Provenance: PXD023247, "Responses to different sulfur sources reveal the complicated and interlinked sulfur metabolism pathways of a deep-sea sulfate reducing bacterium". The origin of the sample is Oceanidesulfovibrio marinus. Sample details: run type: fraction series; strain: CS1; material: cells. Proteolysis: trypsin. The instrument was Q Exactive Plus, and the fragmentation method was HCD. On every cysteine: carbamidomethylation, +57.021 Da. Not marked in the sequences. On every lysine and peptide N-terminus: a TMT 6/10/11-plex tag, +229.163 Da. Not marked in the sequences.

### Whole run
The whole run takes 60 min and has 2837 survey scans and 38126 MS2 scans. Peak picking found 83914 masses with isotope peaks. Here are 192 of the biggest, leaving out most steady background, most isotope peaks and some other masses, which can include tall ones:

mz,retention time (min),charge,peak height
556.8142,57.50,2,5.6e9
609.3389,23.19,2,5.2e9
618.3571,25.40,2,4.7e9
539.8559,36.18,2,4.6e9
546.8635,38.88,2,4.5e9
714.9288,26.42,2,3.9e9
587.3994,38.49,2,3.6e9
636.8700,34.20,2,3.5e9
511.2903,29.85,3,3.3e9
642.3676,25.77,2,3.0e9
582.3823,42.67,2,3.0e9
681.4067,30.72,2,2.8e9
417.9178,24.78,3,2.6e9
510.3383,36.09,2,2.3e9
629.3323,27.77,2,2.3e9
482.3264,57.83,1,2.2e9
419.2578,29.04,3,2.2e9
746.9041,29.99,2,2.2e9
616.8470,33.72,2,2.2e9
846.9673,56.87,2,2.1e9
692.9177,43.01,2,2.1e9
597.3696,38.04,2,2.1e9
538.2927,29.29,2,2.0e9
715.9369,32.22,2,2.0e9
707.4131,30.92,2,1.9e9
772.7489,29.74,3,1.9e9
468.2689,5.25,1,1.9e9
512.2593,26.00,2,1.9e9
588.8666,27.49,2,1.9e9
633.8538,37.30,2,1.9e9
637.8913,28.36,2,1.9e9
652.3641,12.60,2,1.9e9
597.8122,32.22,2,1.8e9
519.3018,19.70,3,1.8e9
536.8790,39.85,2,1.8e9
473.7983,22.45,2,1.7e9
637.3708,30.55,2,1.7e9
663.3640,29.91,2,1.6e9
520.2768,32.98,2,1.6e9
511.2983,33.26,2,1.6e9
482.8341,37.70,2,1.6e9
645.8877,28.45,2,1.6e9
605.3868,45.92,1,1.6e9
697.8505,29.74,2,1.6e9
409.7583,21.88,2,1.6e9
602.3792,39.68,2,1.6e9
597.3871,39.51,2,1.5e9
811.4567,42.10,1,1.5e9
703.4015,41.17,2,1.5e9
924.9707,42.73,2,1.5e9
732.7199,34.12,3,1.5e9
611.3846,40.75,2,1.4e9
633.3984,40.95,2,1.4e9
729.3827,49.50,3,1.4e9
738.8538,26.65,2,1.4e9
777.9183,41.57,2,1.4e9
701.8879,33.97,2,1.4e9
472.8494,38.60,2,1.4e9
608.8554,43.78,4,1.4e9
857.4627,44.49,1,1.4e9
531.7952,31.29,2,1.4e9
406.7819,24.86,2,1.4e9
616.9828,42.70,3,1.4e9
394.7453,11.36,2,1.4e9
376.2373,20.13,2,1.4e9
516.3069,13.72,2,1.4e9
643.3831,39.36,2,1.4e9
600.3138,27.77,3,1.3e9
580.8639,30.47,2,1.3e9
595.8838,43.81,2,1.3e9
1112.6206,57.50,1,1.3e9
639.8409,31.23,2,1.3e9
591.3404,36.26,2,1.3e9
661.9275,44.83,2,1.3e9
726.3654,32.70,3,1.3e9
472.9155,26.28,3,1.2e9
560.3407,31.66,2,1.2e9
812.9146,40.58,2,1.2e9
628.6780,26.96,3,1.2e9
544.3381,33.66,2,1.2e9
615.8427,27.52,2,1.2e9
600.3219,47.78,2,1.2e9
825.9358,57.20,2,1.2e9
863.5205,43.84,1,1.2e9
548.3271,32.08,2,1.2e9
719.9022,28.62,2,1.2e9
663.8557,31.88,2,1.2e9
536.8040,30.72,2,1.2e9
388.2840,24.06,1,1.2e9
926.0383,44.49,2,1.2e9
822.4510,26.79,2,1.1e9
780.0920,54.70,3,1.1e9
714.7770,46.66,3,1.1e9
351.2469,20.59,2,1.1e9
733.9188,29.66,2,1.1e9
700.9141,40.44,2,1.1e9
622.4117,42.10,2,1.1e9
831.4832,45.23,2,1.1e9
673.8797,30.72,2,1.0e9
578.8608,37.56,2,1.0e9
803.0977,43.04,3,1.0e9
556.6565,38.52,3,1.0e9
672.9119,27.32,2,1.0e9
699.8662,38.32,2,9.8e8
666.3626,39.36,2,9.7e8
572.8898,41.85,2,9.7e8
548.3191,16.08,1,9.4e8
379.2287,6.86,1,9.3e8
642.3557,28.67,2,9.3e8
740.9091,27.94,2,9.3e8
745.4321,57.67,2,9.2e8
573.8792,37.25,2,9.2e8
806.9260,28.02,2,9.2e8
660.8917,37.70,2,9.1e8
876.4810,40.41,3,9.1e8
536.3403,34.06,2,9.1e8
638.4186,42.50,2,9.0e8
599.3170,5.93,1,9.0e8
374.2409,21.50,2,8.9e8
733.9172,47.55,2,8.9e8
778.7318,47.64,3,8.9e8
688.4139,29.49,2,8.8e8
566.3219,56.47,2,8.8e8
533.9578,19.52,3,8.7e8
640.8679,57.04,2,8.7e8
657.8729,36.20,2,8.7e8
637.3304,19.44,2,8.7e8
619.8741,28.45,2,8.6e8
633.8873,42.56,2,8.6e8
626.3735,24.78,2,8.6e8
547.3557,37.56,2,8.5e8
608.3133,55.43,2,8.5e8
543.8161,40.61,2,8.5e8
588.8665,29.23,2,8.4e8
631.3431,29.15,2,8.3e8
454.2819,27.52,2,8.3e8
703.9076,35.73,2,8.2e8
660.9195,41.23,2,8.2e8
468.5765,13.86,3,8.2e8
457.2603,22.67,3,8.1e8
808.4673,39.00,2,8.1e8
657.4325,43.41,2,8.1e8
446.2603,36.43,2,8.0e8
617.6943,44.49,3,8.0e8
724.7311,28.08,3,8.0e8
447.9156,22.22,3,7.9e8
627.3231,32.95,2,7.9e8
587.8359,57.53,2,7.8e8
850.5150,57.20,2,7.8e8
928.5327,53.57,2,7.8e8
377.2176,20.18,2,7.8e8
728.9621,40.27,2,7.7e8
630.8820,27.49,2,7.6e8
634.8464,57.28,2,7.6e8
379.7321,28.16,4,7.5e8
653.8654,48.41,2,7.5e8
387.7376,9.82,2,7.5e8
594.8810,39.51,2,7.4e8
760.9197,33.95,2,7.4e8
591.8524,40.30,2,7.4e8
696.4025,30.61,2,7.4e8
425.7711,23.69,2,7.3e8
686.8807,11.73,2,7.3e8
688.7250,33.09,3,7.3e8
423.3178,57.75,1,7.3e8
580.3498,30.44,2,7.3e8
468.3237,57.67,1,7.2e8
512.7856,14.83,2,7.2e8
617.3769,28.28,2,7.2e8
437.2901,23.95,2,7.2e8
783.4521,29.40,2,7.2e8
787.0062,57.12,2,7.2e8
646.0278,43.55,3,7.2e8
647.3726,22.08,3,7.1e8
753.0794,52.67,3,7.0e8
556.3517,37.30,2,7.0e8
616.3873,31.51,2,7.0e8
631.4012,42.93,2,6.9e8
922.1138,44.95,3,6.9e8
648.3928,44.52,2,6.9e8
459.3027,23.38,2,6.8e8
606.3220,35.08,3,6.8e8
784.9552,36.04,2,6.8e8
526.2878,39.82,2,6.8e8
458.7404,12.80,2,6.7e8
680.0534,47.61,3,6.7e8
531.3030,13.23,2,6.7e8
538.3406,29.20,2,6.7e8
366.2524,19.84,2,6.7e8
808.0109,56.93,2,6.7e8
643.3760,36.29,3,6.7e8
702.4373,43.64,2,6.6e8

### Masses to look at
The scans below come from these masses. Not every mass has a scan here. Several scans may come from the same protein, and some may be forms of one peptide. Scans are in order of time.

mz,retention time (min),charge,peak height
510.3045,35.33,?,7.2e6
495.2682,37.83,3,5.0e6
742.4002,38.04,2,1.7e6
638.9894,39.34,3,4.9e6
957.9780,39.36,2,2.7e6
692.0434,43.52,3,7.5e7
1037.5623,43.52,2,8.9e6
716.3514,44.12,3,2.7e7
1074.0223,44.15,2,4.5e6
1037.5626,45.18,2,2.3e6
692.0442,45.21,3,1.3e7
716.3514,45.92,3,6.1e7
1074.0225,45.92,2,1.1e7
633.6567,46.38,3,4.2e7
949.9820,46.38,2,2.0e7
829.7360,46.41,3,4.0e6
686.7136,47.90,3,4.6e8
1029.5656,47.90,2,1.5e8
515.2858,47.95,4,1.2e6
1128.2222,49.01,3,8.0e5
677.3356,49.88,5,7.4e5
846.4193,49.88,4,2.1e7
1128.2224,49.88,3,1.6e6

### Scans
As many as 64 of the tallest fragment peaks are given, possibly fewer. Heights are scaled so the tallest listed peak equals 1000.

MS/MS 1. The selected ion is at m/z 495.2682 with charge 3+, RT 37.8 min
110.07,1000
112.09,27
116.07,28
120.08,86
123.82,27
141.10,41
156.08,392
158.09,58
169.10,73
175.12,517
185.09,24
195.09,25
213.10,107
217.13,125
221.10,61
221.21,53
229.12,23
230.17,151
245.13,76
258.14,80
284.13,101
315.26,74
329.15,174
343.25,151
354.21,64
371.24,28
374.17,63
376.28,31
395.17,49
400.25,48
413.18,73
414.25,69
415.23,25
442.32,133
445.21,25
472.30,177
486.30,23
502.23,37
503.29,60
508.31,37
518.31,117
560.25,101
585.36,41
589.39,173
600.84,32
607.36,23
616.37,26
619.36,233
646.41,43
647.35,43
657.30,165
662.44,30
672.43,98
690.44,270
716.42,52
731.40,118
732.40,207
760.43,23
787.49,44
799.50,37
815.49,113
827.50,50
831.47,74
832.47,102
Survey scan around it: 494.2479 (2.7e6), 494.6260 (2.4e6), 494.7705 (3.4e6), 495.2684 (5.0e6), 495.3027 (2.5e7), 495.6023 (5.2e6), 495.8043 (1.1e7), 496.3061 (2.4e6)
Interpretation: LVFTHPFEAGH [confident]
Assignments: 156.08 = y1, 213.10 = y2, 284.13 = y3, 413.18 = y4, 560.25 = y5, 657.30 = y6, 329.15 = y6^2+, 343.25 = b1, 442.32 = b2, 589.39 = b3, 690.44 = b4, 827.50 = b5, 414.25 = b5^2+, 600.84 = b8^2+, 195.09 = y2-18, 395.17 = y4-18, 672.43 = b4-18, 315.26 = a1, 662.44 = a4, 799.50 = a5, 217.13 = int. PF-28, 245.13 = int. PF, 374.17 = int. PFE, 445.21 = int. PFEA, 502.23 = int. PFEAG, 110.07 = immonium H, 120.08 = immonium F, 230.17 = whole tag

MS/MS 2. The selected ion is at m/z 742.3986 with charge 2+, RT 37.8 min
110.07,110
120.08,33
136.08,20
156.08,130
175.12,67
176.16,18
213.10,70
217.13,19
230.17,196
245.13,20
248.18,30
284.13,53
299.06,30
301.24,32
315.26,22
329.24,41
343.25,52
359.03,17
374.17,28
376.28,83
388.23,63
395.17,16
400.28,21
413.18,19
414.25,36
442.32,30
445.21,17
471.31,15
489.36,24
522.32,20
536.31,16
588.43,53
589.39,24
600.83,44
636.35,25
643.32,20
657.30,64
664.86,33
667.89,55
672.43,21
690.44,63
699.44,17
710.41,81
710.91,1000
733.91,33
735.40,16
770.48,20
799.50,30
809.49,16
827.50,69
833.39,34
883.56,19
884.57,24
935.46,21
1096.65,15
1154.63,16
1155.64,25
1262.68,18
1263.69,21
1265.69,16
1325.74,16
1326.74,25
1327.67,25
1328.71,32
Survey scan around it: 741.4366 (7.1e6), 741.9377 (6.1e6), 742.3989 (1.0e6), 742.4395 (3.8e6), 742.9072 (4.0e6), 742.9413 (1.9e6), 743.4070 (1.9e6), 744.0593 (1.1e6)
The same neutral mass as scan 1, in a different charge state and at about the same time. Shared peaks include scan 1's b5, b5^2+, b8^2+, y1, y2, y3, y4 and y6.
Interpretation: LVFTHPFEAGH [confident]
Assignments: 156.08 = y1, 213.10 = y2, 284.13 = y3, 413.18 = y4, 657.30 = y6, 343.25 = b1, 442.32 = b2, 589.39 = b3, 690.44 = b4, 827.50 = b5, 414.25 = b5^2+, 536.31 = b7^2+, 600.83 = b8^2+, 636.35 = b9^2+, 1328.71 = b10, 664.86 = b10^2+, 395.17 = y4-18, 672.43 = b4-18, 809.49 = b5-18, 315.26 = a1, 799.50 = a5, 374.17 = int. PFE, 445.21 = int. PFEA, 110.07 = immonium H, 120.08 = immonium F, 230.17 = whole tag

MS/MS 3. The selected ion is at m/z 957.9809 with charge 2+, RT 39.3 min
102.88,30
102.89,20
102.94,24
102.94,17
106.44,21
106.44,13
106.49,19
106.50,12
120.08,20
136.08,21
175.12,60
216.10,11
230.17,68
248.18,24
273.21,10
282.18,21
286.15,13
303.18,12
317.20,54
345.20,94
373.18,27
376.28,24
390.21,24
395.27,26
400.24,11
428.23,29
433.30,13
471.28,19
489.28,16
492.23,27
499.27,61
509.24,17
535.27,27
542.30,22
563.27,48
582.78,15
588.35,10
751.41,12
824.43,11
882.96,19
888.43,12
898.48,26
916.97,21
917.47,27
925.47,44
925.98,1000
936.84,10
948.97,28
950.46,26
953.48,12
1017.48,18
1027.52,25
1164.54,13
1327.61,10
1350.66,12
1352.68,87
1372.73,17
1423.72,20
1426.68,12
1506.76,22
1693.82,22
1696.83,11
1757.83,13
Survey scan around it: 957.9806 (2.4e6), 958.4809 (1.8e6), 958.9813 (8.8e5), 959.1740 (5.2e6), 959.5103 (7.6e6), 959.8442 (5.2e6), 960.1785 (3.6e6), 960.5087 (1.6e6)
Interpretation: DM[Oxidation]APVEEFYVVSQR [confident]
Assignments: 175.12 = y1, 303.18 = y2, 390.21 = y3, 489.28 = y4, 588.35 = y5, 751.41 = y6, 898.48 = y7, 1027.52 = y8, 1352.68 = y11, 1423.72 = y12, 345.20 = b1, 492.23 = b2, 563.27 = b3, 888.43 = b6, 1017.48 = b7, 1164.54 = b8, 1327.61 = b9, 1426.68 = b10, 286.15 = y2-17, 373.18 = y3-17, 1506.76 = y13-64, 428.23 = b2-64, 499.27 = b3-64, 824.43 = b6-64, 953.48 = b7-64, 317.20 = a1, 535.27 = a3, 925.98 = precursor-64^2+, 948.97 = precursor-18^2+, 120.08 = immonium F, 136.08 = immonium Y, 230.17 = whole tag

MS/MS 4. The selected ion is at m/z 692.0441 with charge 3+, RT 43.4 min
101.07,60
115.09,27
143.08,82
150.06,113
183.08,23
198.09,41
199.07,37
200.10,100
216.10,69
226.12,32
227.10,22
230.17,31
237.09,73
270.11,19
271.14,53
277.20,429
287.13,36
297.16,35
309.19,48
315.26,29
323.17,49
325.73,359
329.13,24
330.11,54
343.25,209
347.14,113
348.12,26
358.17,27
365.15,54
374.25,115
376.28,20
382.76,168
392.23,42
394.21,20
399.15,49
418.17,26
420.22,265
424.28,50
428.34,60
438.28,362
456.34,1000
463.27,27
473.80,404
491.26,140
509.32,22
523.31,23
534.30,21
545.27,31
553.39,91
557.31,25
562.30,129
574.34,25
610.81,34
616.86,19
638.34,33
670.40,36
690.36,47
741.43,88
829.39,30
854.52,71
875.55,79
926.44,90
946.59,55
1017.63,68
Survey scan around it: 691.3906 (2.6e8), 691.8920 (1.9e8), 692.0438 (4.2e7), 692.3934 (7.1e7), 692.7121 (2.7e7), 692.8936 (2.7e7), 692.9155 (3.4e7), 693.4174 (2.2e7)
Interpretation: TPEIALPEGDALDM[Oxidation]K [possible]
Assignments: 376.28 = y1, 523.31 = y2, 638.34 = y3, 610.81 = y9^2+, 557.31 = b3, 670.40 = b4, 741.43 = b5, 854.52 = b6, 574.34 = y3-64, 230.17 = whole tag

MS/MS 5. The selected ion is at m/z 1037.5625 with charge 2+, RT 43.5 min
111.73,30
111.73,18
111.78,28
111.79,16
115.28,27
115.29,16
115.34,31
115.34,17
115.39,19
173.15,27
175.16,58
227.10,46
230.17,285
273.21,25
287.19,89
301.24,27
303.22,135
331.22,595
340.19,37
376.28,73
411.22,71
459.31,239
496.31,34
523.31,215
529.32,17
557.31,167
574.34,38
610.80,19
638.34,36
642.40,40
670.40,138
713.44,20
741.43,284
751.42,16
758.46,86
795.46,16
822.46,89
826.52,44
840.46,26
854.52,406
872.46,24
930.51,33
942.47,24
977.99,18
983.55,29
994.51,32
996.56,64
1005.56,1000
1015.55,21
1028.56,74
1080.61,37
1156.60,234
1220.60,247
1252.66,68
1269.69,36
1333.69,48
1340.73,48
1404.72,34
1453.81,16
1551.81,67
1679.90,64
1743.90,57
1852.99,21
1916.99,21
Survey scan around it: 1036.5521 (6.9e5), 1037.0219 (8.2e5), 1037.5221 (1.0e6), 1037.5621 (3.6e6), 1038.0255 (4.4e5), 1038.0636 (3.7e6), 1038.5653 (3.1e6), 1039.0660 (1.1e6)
Interpretation: TPEIALPEGDALDM[Oxidation]K [confident]
Assignments: 376.28 = y1, 523.31 = y2, 638.34 = y3, 751.42 = y4, 822.46 = y5, 994.51 = y7, 1220.60 = y9, 610.80 = y9^2+, 1333.69 = y10, 1404.72 = y11, 1743.90 = y14, 872.46 = y14^2+, 331.22 = b1, 557.31 = b3, 670.40 = b4, 741.43 = b5, 854.52 = b6, 1080.61 = b8, 1252.66 = b10, 1551.81 = b13, 459.31 = y2-64, 574.34 = y3-64, 758.46 = y5-64, 930.51 = y7-64, 1156.60 = y9-64, 1269.69 = y10-64, 1340.73 = y11-64, 1453.81 = y12-64, 1679.90 = y14-64, 840.46 = y14-64^2+, 303.22 = a1, 529.32 = a3, 642.40 = a4, 713.44 = a5, 826.52 = a6, 1005.56 = precursor-64^2+, 1028.56 = precursor-18^2+, 227.10 = int. PE, 340.19 = int. PEI, 411.22 = int. PEIA, 230.17 = whole tag

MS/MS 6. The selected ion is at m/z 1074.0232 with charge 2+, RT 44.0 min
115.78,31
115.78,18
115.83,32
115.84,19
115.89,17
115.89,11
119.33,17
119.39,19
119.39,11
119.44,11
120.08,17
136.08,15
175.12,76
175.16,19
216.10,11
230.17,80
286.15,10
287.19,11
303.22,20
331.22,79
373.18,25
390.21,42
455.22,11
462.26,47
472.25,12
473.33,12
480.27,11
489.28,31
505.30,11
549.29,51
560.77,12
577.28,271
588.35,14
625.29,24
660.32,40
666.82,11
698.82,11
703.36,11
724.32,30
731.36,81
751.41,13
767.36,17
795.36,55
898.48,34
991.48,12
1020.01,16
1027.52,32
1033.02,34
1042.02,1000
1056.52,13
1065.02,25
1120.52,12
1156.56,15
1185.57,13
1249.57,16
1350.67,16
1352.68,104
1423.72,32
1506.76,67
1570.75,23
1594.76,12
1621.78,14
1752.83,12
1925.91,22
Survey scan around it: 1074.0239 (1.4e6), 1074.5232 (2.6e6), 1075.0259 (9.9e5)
Relative to scan 3, the neutral mass is about 232.08 Da heavier. Shared peaks include that scan's y3, y4, y5, y6, y7, y8, y11 and y12. Moved by the same mass: that scan's b1 to 577.28 (b3 here), b2 to 724.32 (b4 here), b3 to 795.36 (b5 here), b6 to 1120.52 (b8 here), b7 to 1249.57 (b9 here).
Interpretation: TMDM[Oxidation]APVEEFYVVSQR [confident]
Assignments: 175.12 = y1, 390.21 = y3, 489.28 = y4, 588.35 = y5, 751.41 = y6, 898.48 = y7, 1027.52 = y8, 1156.56 = y9, 1352.68 = y11, 1423.72 = y12, 1570.75 = y13, 331.22 = b1, 462.26 = b2, 577.28 = b3, 724.32 = b4, 795.36 = b5, 991.48 = b7, 1120.52 = b8, 1249.57 = b9, 286.15 = y2-17, 373.18 = y3-17, 472.25 = y4-17, 703.36 = y12-18^2+, 1506.76 = y13-64, 1621.78 = y14-64, 1752.83 = y15-64, 660.32 = b4-64, 731.36 = b5-64, 1056.52 = b8-64, 1185.57 = b9-64, 1594.76 = b12-64, 303.22 = a1, 549.29 = a3, 767.36 = a5, 1042.02 = precursor-64^2+, 1065.02 = precursor-18^2+, 455.22 = int. PVEE, 120.08 = immonium F, 136.08 = immonium Y, 230.17 = whole tag

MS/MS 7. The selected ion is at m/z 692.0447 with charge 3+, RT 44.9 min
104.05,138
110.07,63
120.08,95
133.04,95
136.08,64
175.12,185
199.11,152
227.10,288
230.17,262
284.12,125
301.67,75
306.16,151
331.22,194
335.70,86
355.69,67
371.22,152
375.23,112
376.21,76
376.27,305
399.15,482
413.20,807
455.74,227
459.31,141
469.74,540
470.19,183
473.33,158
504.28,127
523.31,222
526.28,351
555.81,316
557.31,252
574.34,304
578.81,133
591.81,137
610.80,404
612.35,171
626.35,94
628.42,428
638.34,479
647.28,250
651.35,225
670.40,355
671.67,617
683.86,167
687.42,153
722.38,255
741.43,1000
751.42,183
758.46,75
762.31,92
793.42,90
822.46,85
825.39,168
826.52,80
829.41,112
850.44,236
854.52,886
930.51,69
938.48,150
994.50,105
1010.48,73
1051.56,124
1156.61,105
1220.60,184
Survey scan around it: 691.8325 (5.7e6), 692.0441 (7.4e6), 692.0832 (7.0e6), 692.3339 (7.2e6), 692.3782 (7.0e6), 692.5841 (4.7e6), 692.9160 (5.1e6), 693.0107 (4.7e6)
Same neutral mass as scan 5, in a different charge state. The peaks in common include that scan's y1, y2, y3, y4, y5, y7, y9 and y9^2+.
Interpretation: TPEIALPEGDALDM[Oxidation]K [confident]
Assignments: 376.27 = y1, 523.31 = y2, 638.34 = y3, 751.42 = y4, 376.21 = y4^2+, 822.46 = y5, 994.50 = y7, 1220.60 = y9, 610.80 = y9^2+, 331.22 = b1, 557.31 = b3, 670.40 = b4, 741.43 = b5, 854.52 = b6, 459.31 = y2-64, 574.34 = y3-64, 687.42 = y4-64, 758.46 = y5-64, 930.51 = y7-64, 1156.61 = y9-64, 578.81 = y9-64^2+, 826.52 = a6, 284.12 = int. PEG, 399.15 = int. PEGD, 470.19 = int. PEGDA, 104.05 = immonium M, 230.17 = whole tag

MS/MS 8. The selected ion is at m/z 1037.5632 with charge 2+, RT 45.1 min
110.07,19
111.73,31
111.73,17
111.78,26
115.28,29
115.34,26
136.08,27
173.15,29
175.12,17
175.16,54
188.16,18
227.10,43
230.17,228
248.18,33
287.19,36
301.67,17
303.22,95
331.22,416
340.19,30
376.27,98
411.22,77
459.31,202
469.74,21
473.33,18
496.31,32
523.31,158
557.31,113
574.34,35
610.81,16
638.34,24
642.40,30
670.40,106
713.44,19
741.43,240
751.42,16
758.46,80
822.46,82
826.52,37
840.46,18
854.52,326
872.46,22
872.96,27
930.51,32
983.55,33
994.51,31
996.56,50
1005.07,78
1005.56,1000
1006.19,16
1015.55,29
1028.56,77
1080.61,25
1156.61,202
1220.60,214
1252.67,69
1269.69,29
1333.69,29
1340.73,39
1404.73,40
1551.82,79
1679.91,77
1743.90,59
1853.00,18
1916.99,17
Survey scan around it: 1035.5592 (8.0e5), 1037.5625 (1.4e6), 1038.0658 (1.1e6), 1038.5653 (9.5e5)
The same neutral mass as scan 7, at another charge and at about the same time. Recurring here: that scan's y1, y2, y3, y4, y5, y7, y9 and y9^2+.
Interpretation: TPEIALPEGDALDM[Oxidation]K [confident]
Assignments: 376.27 = y1, 523.31 = y2, 638.34 = y3, 751.42 = y4, 822.46 = y5, 994.51 = y7, 1220.60 = y9, 610.81 = y9^2+, 1333.69 = y10, 1404.73 = y11, 1743.90 = y14, 872.46 = y14^2+, 331.22 = b1, 557.31 = b3, 670.40 = b4, 741.43 = b5, 854.52 = b6, 1080.61 = b8, 1252.67 = b10, 1551.82 = b13, 459.31 = y2-64, 574.34 = y3-64, 758.46 = y5-64, 930.51 = y7-64, 1156.61 = y9-64, 1269.69 = y10-64, 1340.73 = y11-64, 1679.91 = y14-64, 840.46 = y14-64^2+, 303.22 = a1, 642.40 = a4, 713.44 = a5, 826.52 = a6, 1005.56 = precursor-64^2+, 1028.56 = precursor-18^2+, 227.10 = int. PE, 340.19 = int. PEI, 411.22 = int. PEIA, 230.17 = whole tag, 872.96 = y14^2+ M+1

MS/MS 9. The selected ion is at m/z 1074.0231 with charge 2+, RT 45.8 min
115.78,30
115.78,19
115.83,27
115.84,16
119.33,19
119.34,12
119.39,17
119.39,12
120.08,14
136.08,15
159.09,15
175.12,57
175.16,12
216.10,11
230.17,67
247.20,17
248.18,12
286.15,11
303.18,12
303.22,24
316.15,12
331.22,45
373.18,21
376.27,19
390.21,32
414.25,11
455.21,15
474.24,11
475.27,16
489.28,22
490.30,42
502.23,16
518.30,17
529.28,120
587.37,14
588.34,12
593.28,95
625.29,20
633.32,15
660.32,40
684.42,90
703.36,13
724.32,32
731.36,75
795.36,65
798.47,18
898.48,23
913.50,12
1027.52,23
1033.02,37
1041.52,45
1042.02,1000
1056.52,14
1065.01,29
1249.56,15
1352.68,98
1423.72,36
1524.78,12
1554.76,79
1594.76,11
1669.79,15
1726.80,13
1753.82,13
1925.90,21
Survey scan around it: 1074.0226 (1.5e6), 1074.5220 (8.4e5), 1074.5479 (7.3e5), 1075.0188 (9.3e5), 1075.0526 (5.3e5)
The same precursor as scan 6, but 2 min later. A modification may sit on another residue here, which would move the fragments between the two sites. Recurring here: that scan's y1, y3, y4, y5, y7, y8, y11 and y12.
Interpretation: TM[Oxidation]DMAPVEEFYVVSQR [confident]
Assignments: 175.12 = y1, 303.18 = y2, 390.21 = y3, 489.28 = y4, 588.34 = y5, 898.48 = y7, 1027.52 = y8, 1352.68 = y11, 1423.72 = y12, 1554.76 = y13, 1669.79 = y14, 331.22 = b1, 593.28 = b3, 724.32 = b4, 795.36 = b5, 1249.56 = b9, 286.15 = y2-17, 373.18 = y3-17, 703.36 = y12-18^2+, 414.25 = b2-64, 529.28 = b3-64, 660.32 = b4-64, 731.36 = b5-64, 1056.52 = b8-64, 1594.76 = b12-64, 303.22 = a1, 1042.02 = precursor-64^2+, 1065.01 = precursor-18^2+, 455.21 = int. PVEE, 120.08 = immonium F, 136.08 = immonium Y, 230.17 = whole tag

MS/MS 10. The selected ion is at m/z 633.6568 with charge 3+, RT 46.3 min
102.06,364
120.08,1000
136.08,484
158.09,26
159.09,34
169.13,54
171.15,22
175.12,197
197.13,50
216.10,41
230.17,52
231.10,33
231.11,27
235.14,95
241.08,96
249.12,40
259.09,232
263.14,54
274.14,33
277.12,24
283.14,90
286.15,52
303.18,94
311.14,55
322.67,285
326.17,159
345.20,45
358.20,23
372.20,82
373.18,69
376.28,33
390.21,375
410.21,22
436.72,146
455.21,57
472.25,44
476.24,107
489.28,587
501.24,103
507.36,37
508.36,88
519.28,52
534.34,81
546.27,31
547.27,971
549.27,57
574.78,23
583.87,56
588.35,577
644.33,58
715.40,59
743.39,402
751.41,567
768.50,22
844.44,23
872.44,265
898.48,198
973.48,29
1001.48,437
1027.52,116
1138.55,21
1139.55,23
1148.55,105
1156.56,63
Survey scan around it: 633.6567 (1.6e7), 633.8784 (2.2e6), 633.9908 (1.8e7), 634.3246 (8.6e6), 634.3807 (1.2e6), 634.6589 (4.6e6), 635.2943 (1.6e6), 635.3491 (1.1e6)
Against scan 3, this peptide measures about 16.00 Da lighter. Shared peaks include scan 3's y1, y2, y3, y4, y5, y6, y7 and y8. Shifted by that mass: that scan's b2 to 476.24, b3 to 547.27, b6 to 872.44, b7 to 1001.48, b8 to 1148.55.
Interpretation: DMAPVEEFYVVSQR [confident]
Assignments: 175.12 = y1, 303.18 = y2, 390.21 = y3, 489.28 = y4, 588.35 = y5, 751.41 = y6, 898.48 = y7, 1027.52 = y8, 1156.56 = y9, 345.20 = b1, 476.24 = b2, 547.27 = b3, 644.33 = b4, 743.39 = b5, 872.44 = b6, 1001.48 = b7, 1148.55 = b8, 158.09 = y1-17, 286.15 = y2-17, 372.20 = y3-18, 373.18 = y3-17, 472.25 = y4-17, 1138.55 = y9-18, 519.28 = a3, 715.40 = a5, 844.44 = a6, 973.48 = a7, 169.13 = int. PV-28, 197.13 = int. PV, 216.10 = int. SQ, 231.10 = int. EE-28, 235.14 = int. YV-28, 241.08 = int. EE-18, 249.12 = int. EF-28, 259.09 = int. EE, 263.14 = int. YV, 277.12 = int. EF, 283.14 = int. FY-28, 311.14 = int. FY, 326.17 = int. PVE, 410.21 = int. FYV, 455.21 = int. PVEE, 102.06 = immonium E, 120.08 = immonium F, 136.08 = immonium Y, 230.17 = whole tag, 1139.55 = y9-18 M+1

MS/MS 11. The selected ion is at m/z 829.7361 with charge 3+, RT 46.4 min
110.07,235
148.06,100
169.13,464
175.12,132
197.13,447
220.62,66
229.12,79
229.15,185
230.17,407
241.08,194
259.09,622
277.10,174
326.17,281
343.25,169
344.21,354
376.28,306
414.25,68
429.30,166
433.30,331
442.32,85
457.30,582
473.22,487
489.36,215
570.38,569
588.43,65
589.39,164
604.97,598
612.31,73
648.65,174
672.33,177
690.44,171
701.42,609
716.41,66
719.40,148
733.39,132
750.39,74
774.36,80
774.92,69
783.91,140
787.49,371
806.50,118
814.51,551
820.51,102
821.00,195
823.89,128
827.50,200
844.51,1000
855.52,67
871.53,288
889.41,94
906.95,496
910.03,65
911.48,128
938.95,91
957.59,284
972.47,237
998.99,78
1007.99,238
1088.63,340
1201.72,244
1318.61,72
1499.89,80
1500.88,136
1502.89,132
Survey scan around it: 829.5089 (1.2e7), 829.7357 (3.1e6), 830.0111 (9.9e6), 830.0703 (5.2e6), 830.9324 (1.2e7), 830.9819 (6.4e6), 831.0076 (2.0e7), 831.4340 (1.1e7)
Against scan 1, the neutral mass is about 1003.40 Da heavier. Shared peaks include that scan's b1, b2, b3, b4, b5 and b5^2+.
Interpretation: LVFTHPFEAGHTMDMAPVEE [confident]
Assignments: 148.06 = y1, 277.10 = y2, 473.22 = y4, 343.25 = b1, 442.32 = b2, 589.39 = b3, 690.44 = b4, 827.50 = b5, 414.25 = b5^2+, 733.39 = b11^2+, 783.91 = b12^2+, 906.95 = b14^2+, 972.47 = b15^2+, 1007.99 = b16^2+, 259.09 = y2-18, 774.92 = b12-18^2+, 998.99 = b16-18^2+, 326.17 = int. PVE, 110.07 = immonium H, 230.17 = whole tag

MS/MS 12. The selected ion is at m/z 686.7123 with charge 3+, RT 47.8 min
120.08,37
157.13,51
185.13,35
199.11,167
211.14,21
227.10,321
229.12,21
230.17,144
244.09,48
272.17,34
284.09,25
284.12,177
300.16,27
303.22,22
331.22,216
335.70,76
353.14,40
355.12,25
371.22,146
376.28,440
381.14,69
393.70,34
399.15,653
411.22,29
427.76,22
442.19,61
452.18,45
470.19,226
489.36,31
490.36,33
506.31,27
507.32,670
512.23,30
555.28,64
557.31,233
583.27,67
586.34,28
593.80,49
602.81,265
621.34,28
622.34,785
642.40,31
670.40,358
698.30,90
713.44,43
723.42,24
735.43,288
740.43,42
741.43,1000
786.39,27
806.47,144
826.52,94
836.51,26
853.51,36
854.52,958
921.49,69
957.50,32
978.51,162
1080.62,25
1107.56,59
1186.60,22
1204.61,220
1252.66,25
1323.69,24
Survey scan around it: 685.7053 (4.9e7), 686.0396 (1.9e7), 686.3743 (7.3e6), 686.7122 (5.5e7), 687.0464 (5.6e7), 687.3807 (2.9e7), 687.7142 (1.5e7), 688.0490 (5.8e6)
Against scan 5, the neutral mass is about 16.00 Da lighter. Recurring here: that scan's b1, b3, b4, b5, b6, b8, b10 and y1. Moved by the same mass: that scan's y2 to 507.32, y3 to 622.34, y4 to 735.43, y5 to 806.47, y7 to 978.51.
Interpretation: TPEIALPEGDALDMK [confident]
Assignments: 376.28 = y1, 507.32 = y2, 622.34 = y3, 735.43 = y4, 806.47 = y5, 921.49 = y6, 978.51 = y7, 1107.56 = y8, 1204.61 = y9, 602.81 = y9^2+, 331.22 = b1, 557.31 = b3, 670.40 = b4, 741.43 = b5, 854.52 = b6, 1080.62 = b8, 1252.66 = b10, 1323.69 = b11, 1186.60 = y9-18, 593.80 = y9-18^2+, 723.42 = b5-18, 836.51 = b6-18, 303.22 = a1, 642.40 = a4, 713.44 = a5, 826.52 = a6, 157.13 = int. IA-28, 185.13 = int. IA, 199.11 = int. PE-28, 211.14 = int. LP, 227.10 = int. PE, 229.12 = int. LD, 244.09 = int. GDA, 284.12 = int. PEG, 300.16 = int. DAL, 399.15 = int. PEGD, 411.22 = int. PEIA, 470.19 = int. PEGDA, 583.27 = int. PEGDAL, 230.17 = whole tag

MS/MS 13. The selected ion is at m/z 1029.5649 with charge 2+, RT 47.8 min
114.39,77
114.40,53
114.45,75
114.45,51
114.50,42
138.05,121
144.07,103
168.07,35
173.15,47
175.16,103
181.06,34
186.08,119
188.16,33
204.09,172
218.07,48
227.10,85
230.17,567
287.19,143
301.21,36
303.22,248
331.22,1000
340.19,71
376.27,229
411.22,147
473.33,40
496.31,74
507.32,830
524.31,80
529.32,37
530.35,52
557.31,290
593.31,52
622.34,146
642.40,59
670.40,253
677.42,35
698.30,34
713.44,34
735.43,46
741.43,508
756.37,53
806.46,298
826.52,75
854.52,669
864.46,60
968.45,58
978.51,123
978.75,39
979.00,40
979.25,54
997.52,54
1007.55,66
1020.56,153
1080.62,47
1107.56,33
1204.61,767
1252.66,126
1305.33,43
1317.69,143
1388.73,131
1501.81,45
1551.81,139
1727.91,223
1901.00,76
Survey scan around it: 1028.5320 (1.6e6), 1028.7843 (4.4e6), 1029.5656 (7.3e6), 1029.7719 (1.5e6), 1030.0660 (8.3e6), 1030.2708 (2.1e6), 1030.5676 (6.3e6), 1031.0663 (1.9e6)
Same neutral mass as scan 12, at another charge and at about the same time. The peaks in common include scan 12's y1, y2, y3, y4, y5, y7, y8 and y9.
Interpretation: TPEIALPEGDALDMK [confident]
Assignments: 376.27 = y1, 507.32 = y2, 622.34 = y3, 735.43 = y4, 806.46 = y5, 978.51 = y7, 1107.56 = y8, 1204.61 = y9, 1317.69 = y10, 1388.73 = y11, 1501.81 = y12, 1727.91 = y14, 864.46 = y14^2+, 331.22 = b1, 557.31 = b3, 670.40 = b4, 741.43 = b5, 854.52 = b6, 1080.62 = b8, 1252.66 = b10, 1551.81 = b13, 303.22 = a1, 529.32 = a3, 642.40 = a4, 713.44 = a5, 826.52 = a6, 1020.56 = precursor-18^2+, 227.10 = int. PE, 340.19 = int. PEI, 411.22 = int. PEIA, 524.31 = int. PEIAL, 230.17 = whole tag

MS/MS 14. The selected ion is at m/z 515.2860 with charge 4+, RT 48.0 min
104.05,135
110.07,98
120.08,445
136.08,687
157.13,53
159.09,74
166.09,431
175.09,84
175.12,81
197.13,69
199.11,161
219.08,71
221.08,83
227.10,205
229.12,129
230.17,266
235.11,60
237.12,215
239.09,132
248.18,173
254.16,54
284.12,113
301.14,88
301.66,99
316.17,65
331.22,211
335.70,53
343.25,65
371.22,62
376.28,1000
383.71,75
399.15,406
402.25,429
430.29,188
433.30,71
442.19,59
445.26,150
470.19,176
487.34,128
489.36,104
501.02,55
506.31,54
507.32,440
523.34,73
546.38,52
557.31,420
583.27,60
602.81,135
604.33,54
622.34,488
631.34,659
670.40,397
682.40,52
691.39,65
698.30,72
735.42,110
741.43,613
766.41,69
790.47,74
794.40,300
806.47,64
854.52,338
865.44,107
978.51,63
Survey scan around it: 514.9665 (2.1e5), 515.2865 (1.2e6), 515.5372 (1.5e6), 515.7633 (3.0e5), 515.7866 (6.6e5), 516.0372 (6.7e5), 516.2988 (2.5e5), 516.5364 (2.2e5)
The same neutral mass as scan 12, at another charge and at about the same time. Shared peaks include that scan's b6, y1, y2, y3, y4, y5, y7 and y9^2+.
Interpretation: TPEIALPEGDALDMK [confident]
Assignments: 376.28 = y1, 507.32 = y2, 254.16 = y2^2+, 622.34 = y3, 735.42 = y4, 806.47 = y5, 978.51 = y7, 602.81 = y9^2+, 331.22 = b1, 557.31 = b3, 670.40 = b4, 741.43 = b5, 854.52 = b6, 604.33 = y3-18, 284.12 = int. PEG, 399.15 = int. PEGD, 470.19 = int. PEGDA, 583.27 = int. PEGDAL, 104.05 = immonium M, 230.17 = whole tag

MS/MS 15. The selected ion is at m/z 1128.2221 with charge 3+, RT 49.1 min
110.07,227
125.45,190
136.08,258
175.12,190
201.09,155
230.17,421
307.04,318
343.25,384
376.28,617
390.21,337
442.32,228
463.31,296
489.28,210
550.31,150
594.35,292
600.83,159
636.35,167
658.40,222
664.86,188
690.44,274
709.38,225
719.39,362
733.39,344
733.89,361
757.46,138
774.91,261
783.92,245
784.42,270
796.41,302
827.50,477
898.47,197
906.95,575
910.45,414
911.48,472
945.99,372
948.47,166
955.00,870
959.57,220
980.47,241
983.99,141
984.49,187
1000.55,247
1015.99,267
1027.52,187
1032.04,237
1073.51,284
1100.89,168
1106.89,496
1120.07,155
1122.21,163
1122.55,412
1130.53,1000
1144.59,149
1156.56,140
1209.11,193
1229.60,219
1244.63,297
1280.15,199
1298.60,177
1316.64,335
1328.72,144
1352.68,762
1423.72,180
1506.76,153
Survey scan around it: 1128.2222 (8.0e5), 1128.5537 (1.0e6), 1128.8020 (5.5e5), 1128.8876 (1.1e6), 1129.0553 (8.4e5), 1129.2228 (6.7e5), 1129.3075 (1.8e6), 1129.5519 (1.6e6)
Relative to scan 6, this peptide measures about 1235.61 Da heavier. Shared peaks include that scan's y1, y3, y4, y7, y8, y9, y11 and y12.
Interpretation: LVFTHPFEAGHTMDM[Oxidation]APVEEFYVVSQR [confident]
Assignments: 175.12 = y1, 390.21 = y3, 489.28 = y4, 898.47 = y7, 1027.52 = y8, 1156.56 = y9, 1352.68 = y11, 1423.72 = y12, 343.25 = b1, 442.32 = b2, 690.44 = b4, 827.50 = b5, 600.83 = b8^2+, 636.35 = b9^2+, 1328.72 = b10, 664.86 = b10^2+, 733.39 = b11^2+, 783.92 = b12^2+, 906.95 = b14^2+, 980.47 = b15^2+, 1015.99 = b16^2+, 1506.76 = y13-64, 774.91 = b12-18^2+, 1106.89 = precursor-64^3+, 1122.21 = precursor-18^3+, 201.09 = int. EA, 110.07 = immonium H, 136.08 = immonium Y, 230.17 = whole tag, 733.89 = b11^2+ M+1, 784.42 = b12^2+ M+1

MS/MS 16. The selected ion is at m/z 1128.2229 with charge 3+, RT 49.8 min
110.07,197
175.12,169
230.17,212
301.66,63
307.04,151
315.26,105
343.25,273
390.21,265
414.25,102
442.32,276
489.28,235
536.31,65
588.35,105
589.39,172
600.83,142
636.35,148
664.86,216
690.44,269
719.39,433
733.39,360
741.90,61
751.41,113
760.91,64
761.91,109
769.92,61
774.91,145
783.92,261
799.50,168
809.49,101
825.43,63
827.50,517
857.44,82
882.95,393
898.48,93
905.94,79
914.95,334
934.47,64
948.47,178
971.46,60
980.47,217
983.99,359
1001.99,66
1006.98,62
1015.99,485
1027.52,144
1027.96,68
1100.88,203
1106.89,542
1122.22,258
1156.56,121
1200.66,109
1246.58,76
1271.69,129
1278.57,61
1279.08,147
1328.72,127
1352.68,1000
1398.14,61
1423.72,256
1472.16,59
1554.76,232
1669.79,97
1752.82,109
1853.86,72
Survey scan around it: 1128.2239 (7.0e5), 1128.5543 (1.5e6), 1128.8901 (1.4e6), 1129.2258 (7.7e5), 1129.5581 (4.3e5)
The same precursor as scan 15. A modification may sit on another residue here, which would move the fragments between the two sites. Recurring here: that scan's y1, y3, y4, y7, y8, y9, y11 and y12.
Interpretation: LVFTHPFEAGHTM[Oxidation]DMAPVEEFYVVSQR [confident]
Assignments: 175.12 = y1, 390.21 = y3, 489.28 = y4, 588.35 = y5, 751.41 = y6, 898.48 = y7, 1027.52 = y8, 1156.56 = y9, 1352.68 = y11, 1423.72 = y12, 1554.76 = y13, 1669.79 = y14, 1278.57 = y22^2+, 343.25 = b1, 442.32 = b2, 589.39 = b3, 690.44 = b4, 827.50 = b5, 414.25 = b5^2+, 536.31 = b7^2+, 1200.66 = b8, 600.83 = b8^2+, 1271.69 = b9, 636.35 = b9^2+, 1328.72 = b10, 664.86 = b10^2+, 733.39 = b11^2+, 783.92 = b12^2+, 857.44 = b13^2+, 914.95 = b14^2+, 980.47 = b15^2+, 1015.99 = b16^2+, 1752.82 = y15-64, 1853.86 = y16-64, 1246.58 = y22-64^2+, 809.49 = b5-18, 774.91 = b12-18^2+, 905.94 = b14-18^2+, 971.46 = b15-18^2+, 1006.98 = b16-18^2+, 315.26 = a1, 799.50 = a5, 1106.89 = precursor-64^3+, 1122.22 = precursor-18^3+, 110.07 = immonium H, 230.17 = whole tag, 1279.08 = y22^2+ M+1

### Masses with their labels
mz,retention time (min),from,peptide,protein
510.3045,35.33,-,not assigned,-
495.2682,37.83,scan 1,LVFTHPFEAGH,DUF4198 domain-containing protein (A0A6P1ZCS2)
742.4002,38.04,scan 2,LVFTHPFEAGH,DUF4198 domain-containing protein (A0A6P1ZCS2)
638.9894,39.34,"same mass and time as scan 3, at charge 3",DM[Oxidation]APVEEFYVVSQR,DUF4198 domain-containing protein (A0A6P1ZCS2)
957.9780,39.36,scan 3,DM[Oxidation]APVEEFYVVSQR,DUF4198 domain-containing protein (A0A6P1ZCS2)
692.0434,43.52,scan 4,TPEIALPEGDALDM[Oxidation]K (uncertain),"DUF4198 domain-containing protein (A0A6P1ZCS2), if the peptide is right"
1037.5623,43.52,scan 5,TPEIALPEGDALDM[Oxidation]K,DUF4198 domain-containing protein (A0A6P1ZCS2)
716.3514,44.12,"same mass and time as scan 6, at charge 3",TMDM[Oxidation]APVEEFYVVSQR,DUF4198 domain-containing protein (A0A6P1ZCS2)
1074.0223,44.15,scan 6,TMDM[Oxidation]APVEEFYVVSQR,DUF4198 domain-containing protein (A0A6P1ZCS2)
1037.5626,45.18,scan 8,TPEIALPEGDALDM[Oxidation]K,DUF4198 domain-containing protein (A0A6P1ZCS2)
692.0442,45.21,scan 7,TPEIALPEGDALDM[Oxidation]K,DUF4198 domain-containing protein (A0A6P1ZCS2)
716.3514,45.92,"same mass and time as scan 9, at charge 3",TM[Oxidation]DMAPVEEFYVVSQR,DUF4198 domain-containing protein (A0A6P1ZCS2)
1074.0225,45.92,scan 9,TM[Oxidation]DMAPVEEFYVVSQR,DUF4198 domain-containing protein (A0A6P1ZCS2)
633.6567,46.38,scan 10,DMAPVEEFYVVSQR,DUF4198 domain-containing protein (A0A6P1ZCS2)
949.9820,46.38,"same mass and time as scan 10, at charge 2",DMAPVEEFYVVSQR,DUF4198 domain-containing protein (A0A6P1ZCS2)
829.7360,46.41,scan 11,LVFTHPFEAGHTMDMAPVEE,DUF4198 domain-containing protein (A0A6P1ZCS2)
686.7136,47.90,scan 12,TPEIALPEGDALDMK,DUF4198 domain-containing protein (A0A6P1ZCS2)
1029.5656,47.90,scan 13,TPEIALPEGDALDMK,DUF4198 domain-containing protein (A0A6P1ZCS2)
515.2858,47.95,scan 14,TPEIALPEGDALDMK,DUF4198 domain-containing protein (A0A6P1ZCS2)
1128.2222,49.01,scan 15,LVFTHPFEAGHTMDM[Oxidation]APVEEFYVVSQR,DUF4198 domain-containing protein (A0A6P1ZCS2)
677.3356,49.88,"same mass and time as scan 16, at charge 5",LVFTHPFEAGHTM[Oxidation]DMAPVEEFYVVSQR,DUF4198 domain-containing protein (A0A6P1ZCS2)
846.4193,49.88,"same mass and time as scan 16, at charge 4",LVFTHPFEAGHTM[Oxidation]DMAPVEEFYVVSQR,DUF4198 domain-containing protein (A0A6P1ZCS2)
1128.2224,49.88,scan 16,LVFTHPFEAGHTM[Oxidation]DMAPVEEFYVVSQR,DUF4198 domain-containing protein (A0A6P1ZCS2)

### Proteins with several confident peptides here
- Scans 1, 2, 3, 5, 6, 7, 8, 9, 10, 11, 12, 13, 14, 15 and 16: 6 peptides of DUF4198 domain-containing protein (DQK91_18590, A0A6P1ZCS2). These scans cover residues 27-68 of its 273 residues. Scan 4 may belong here too.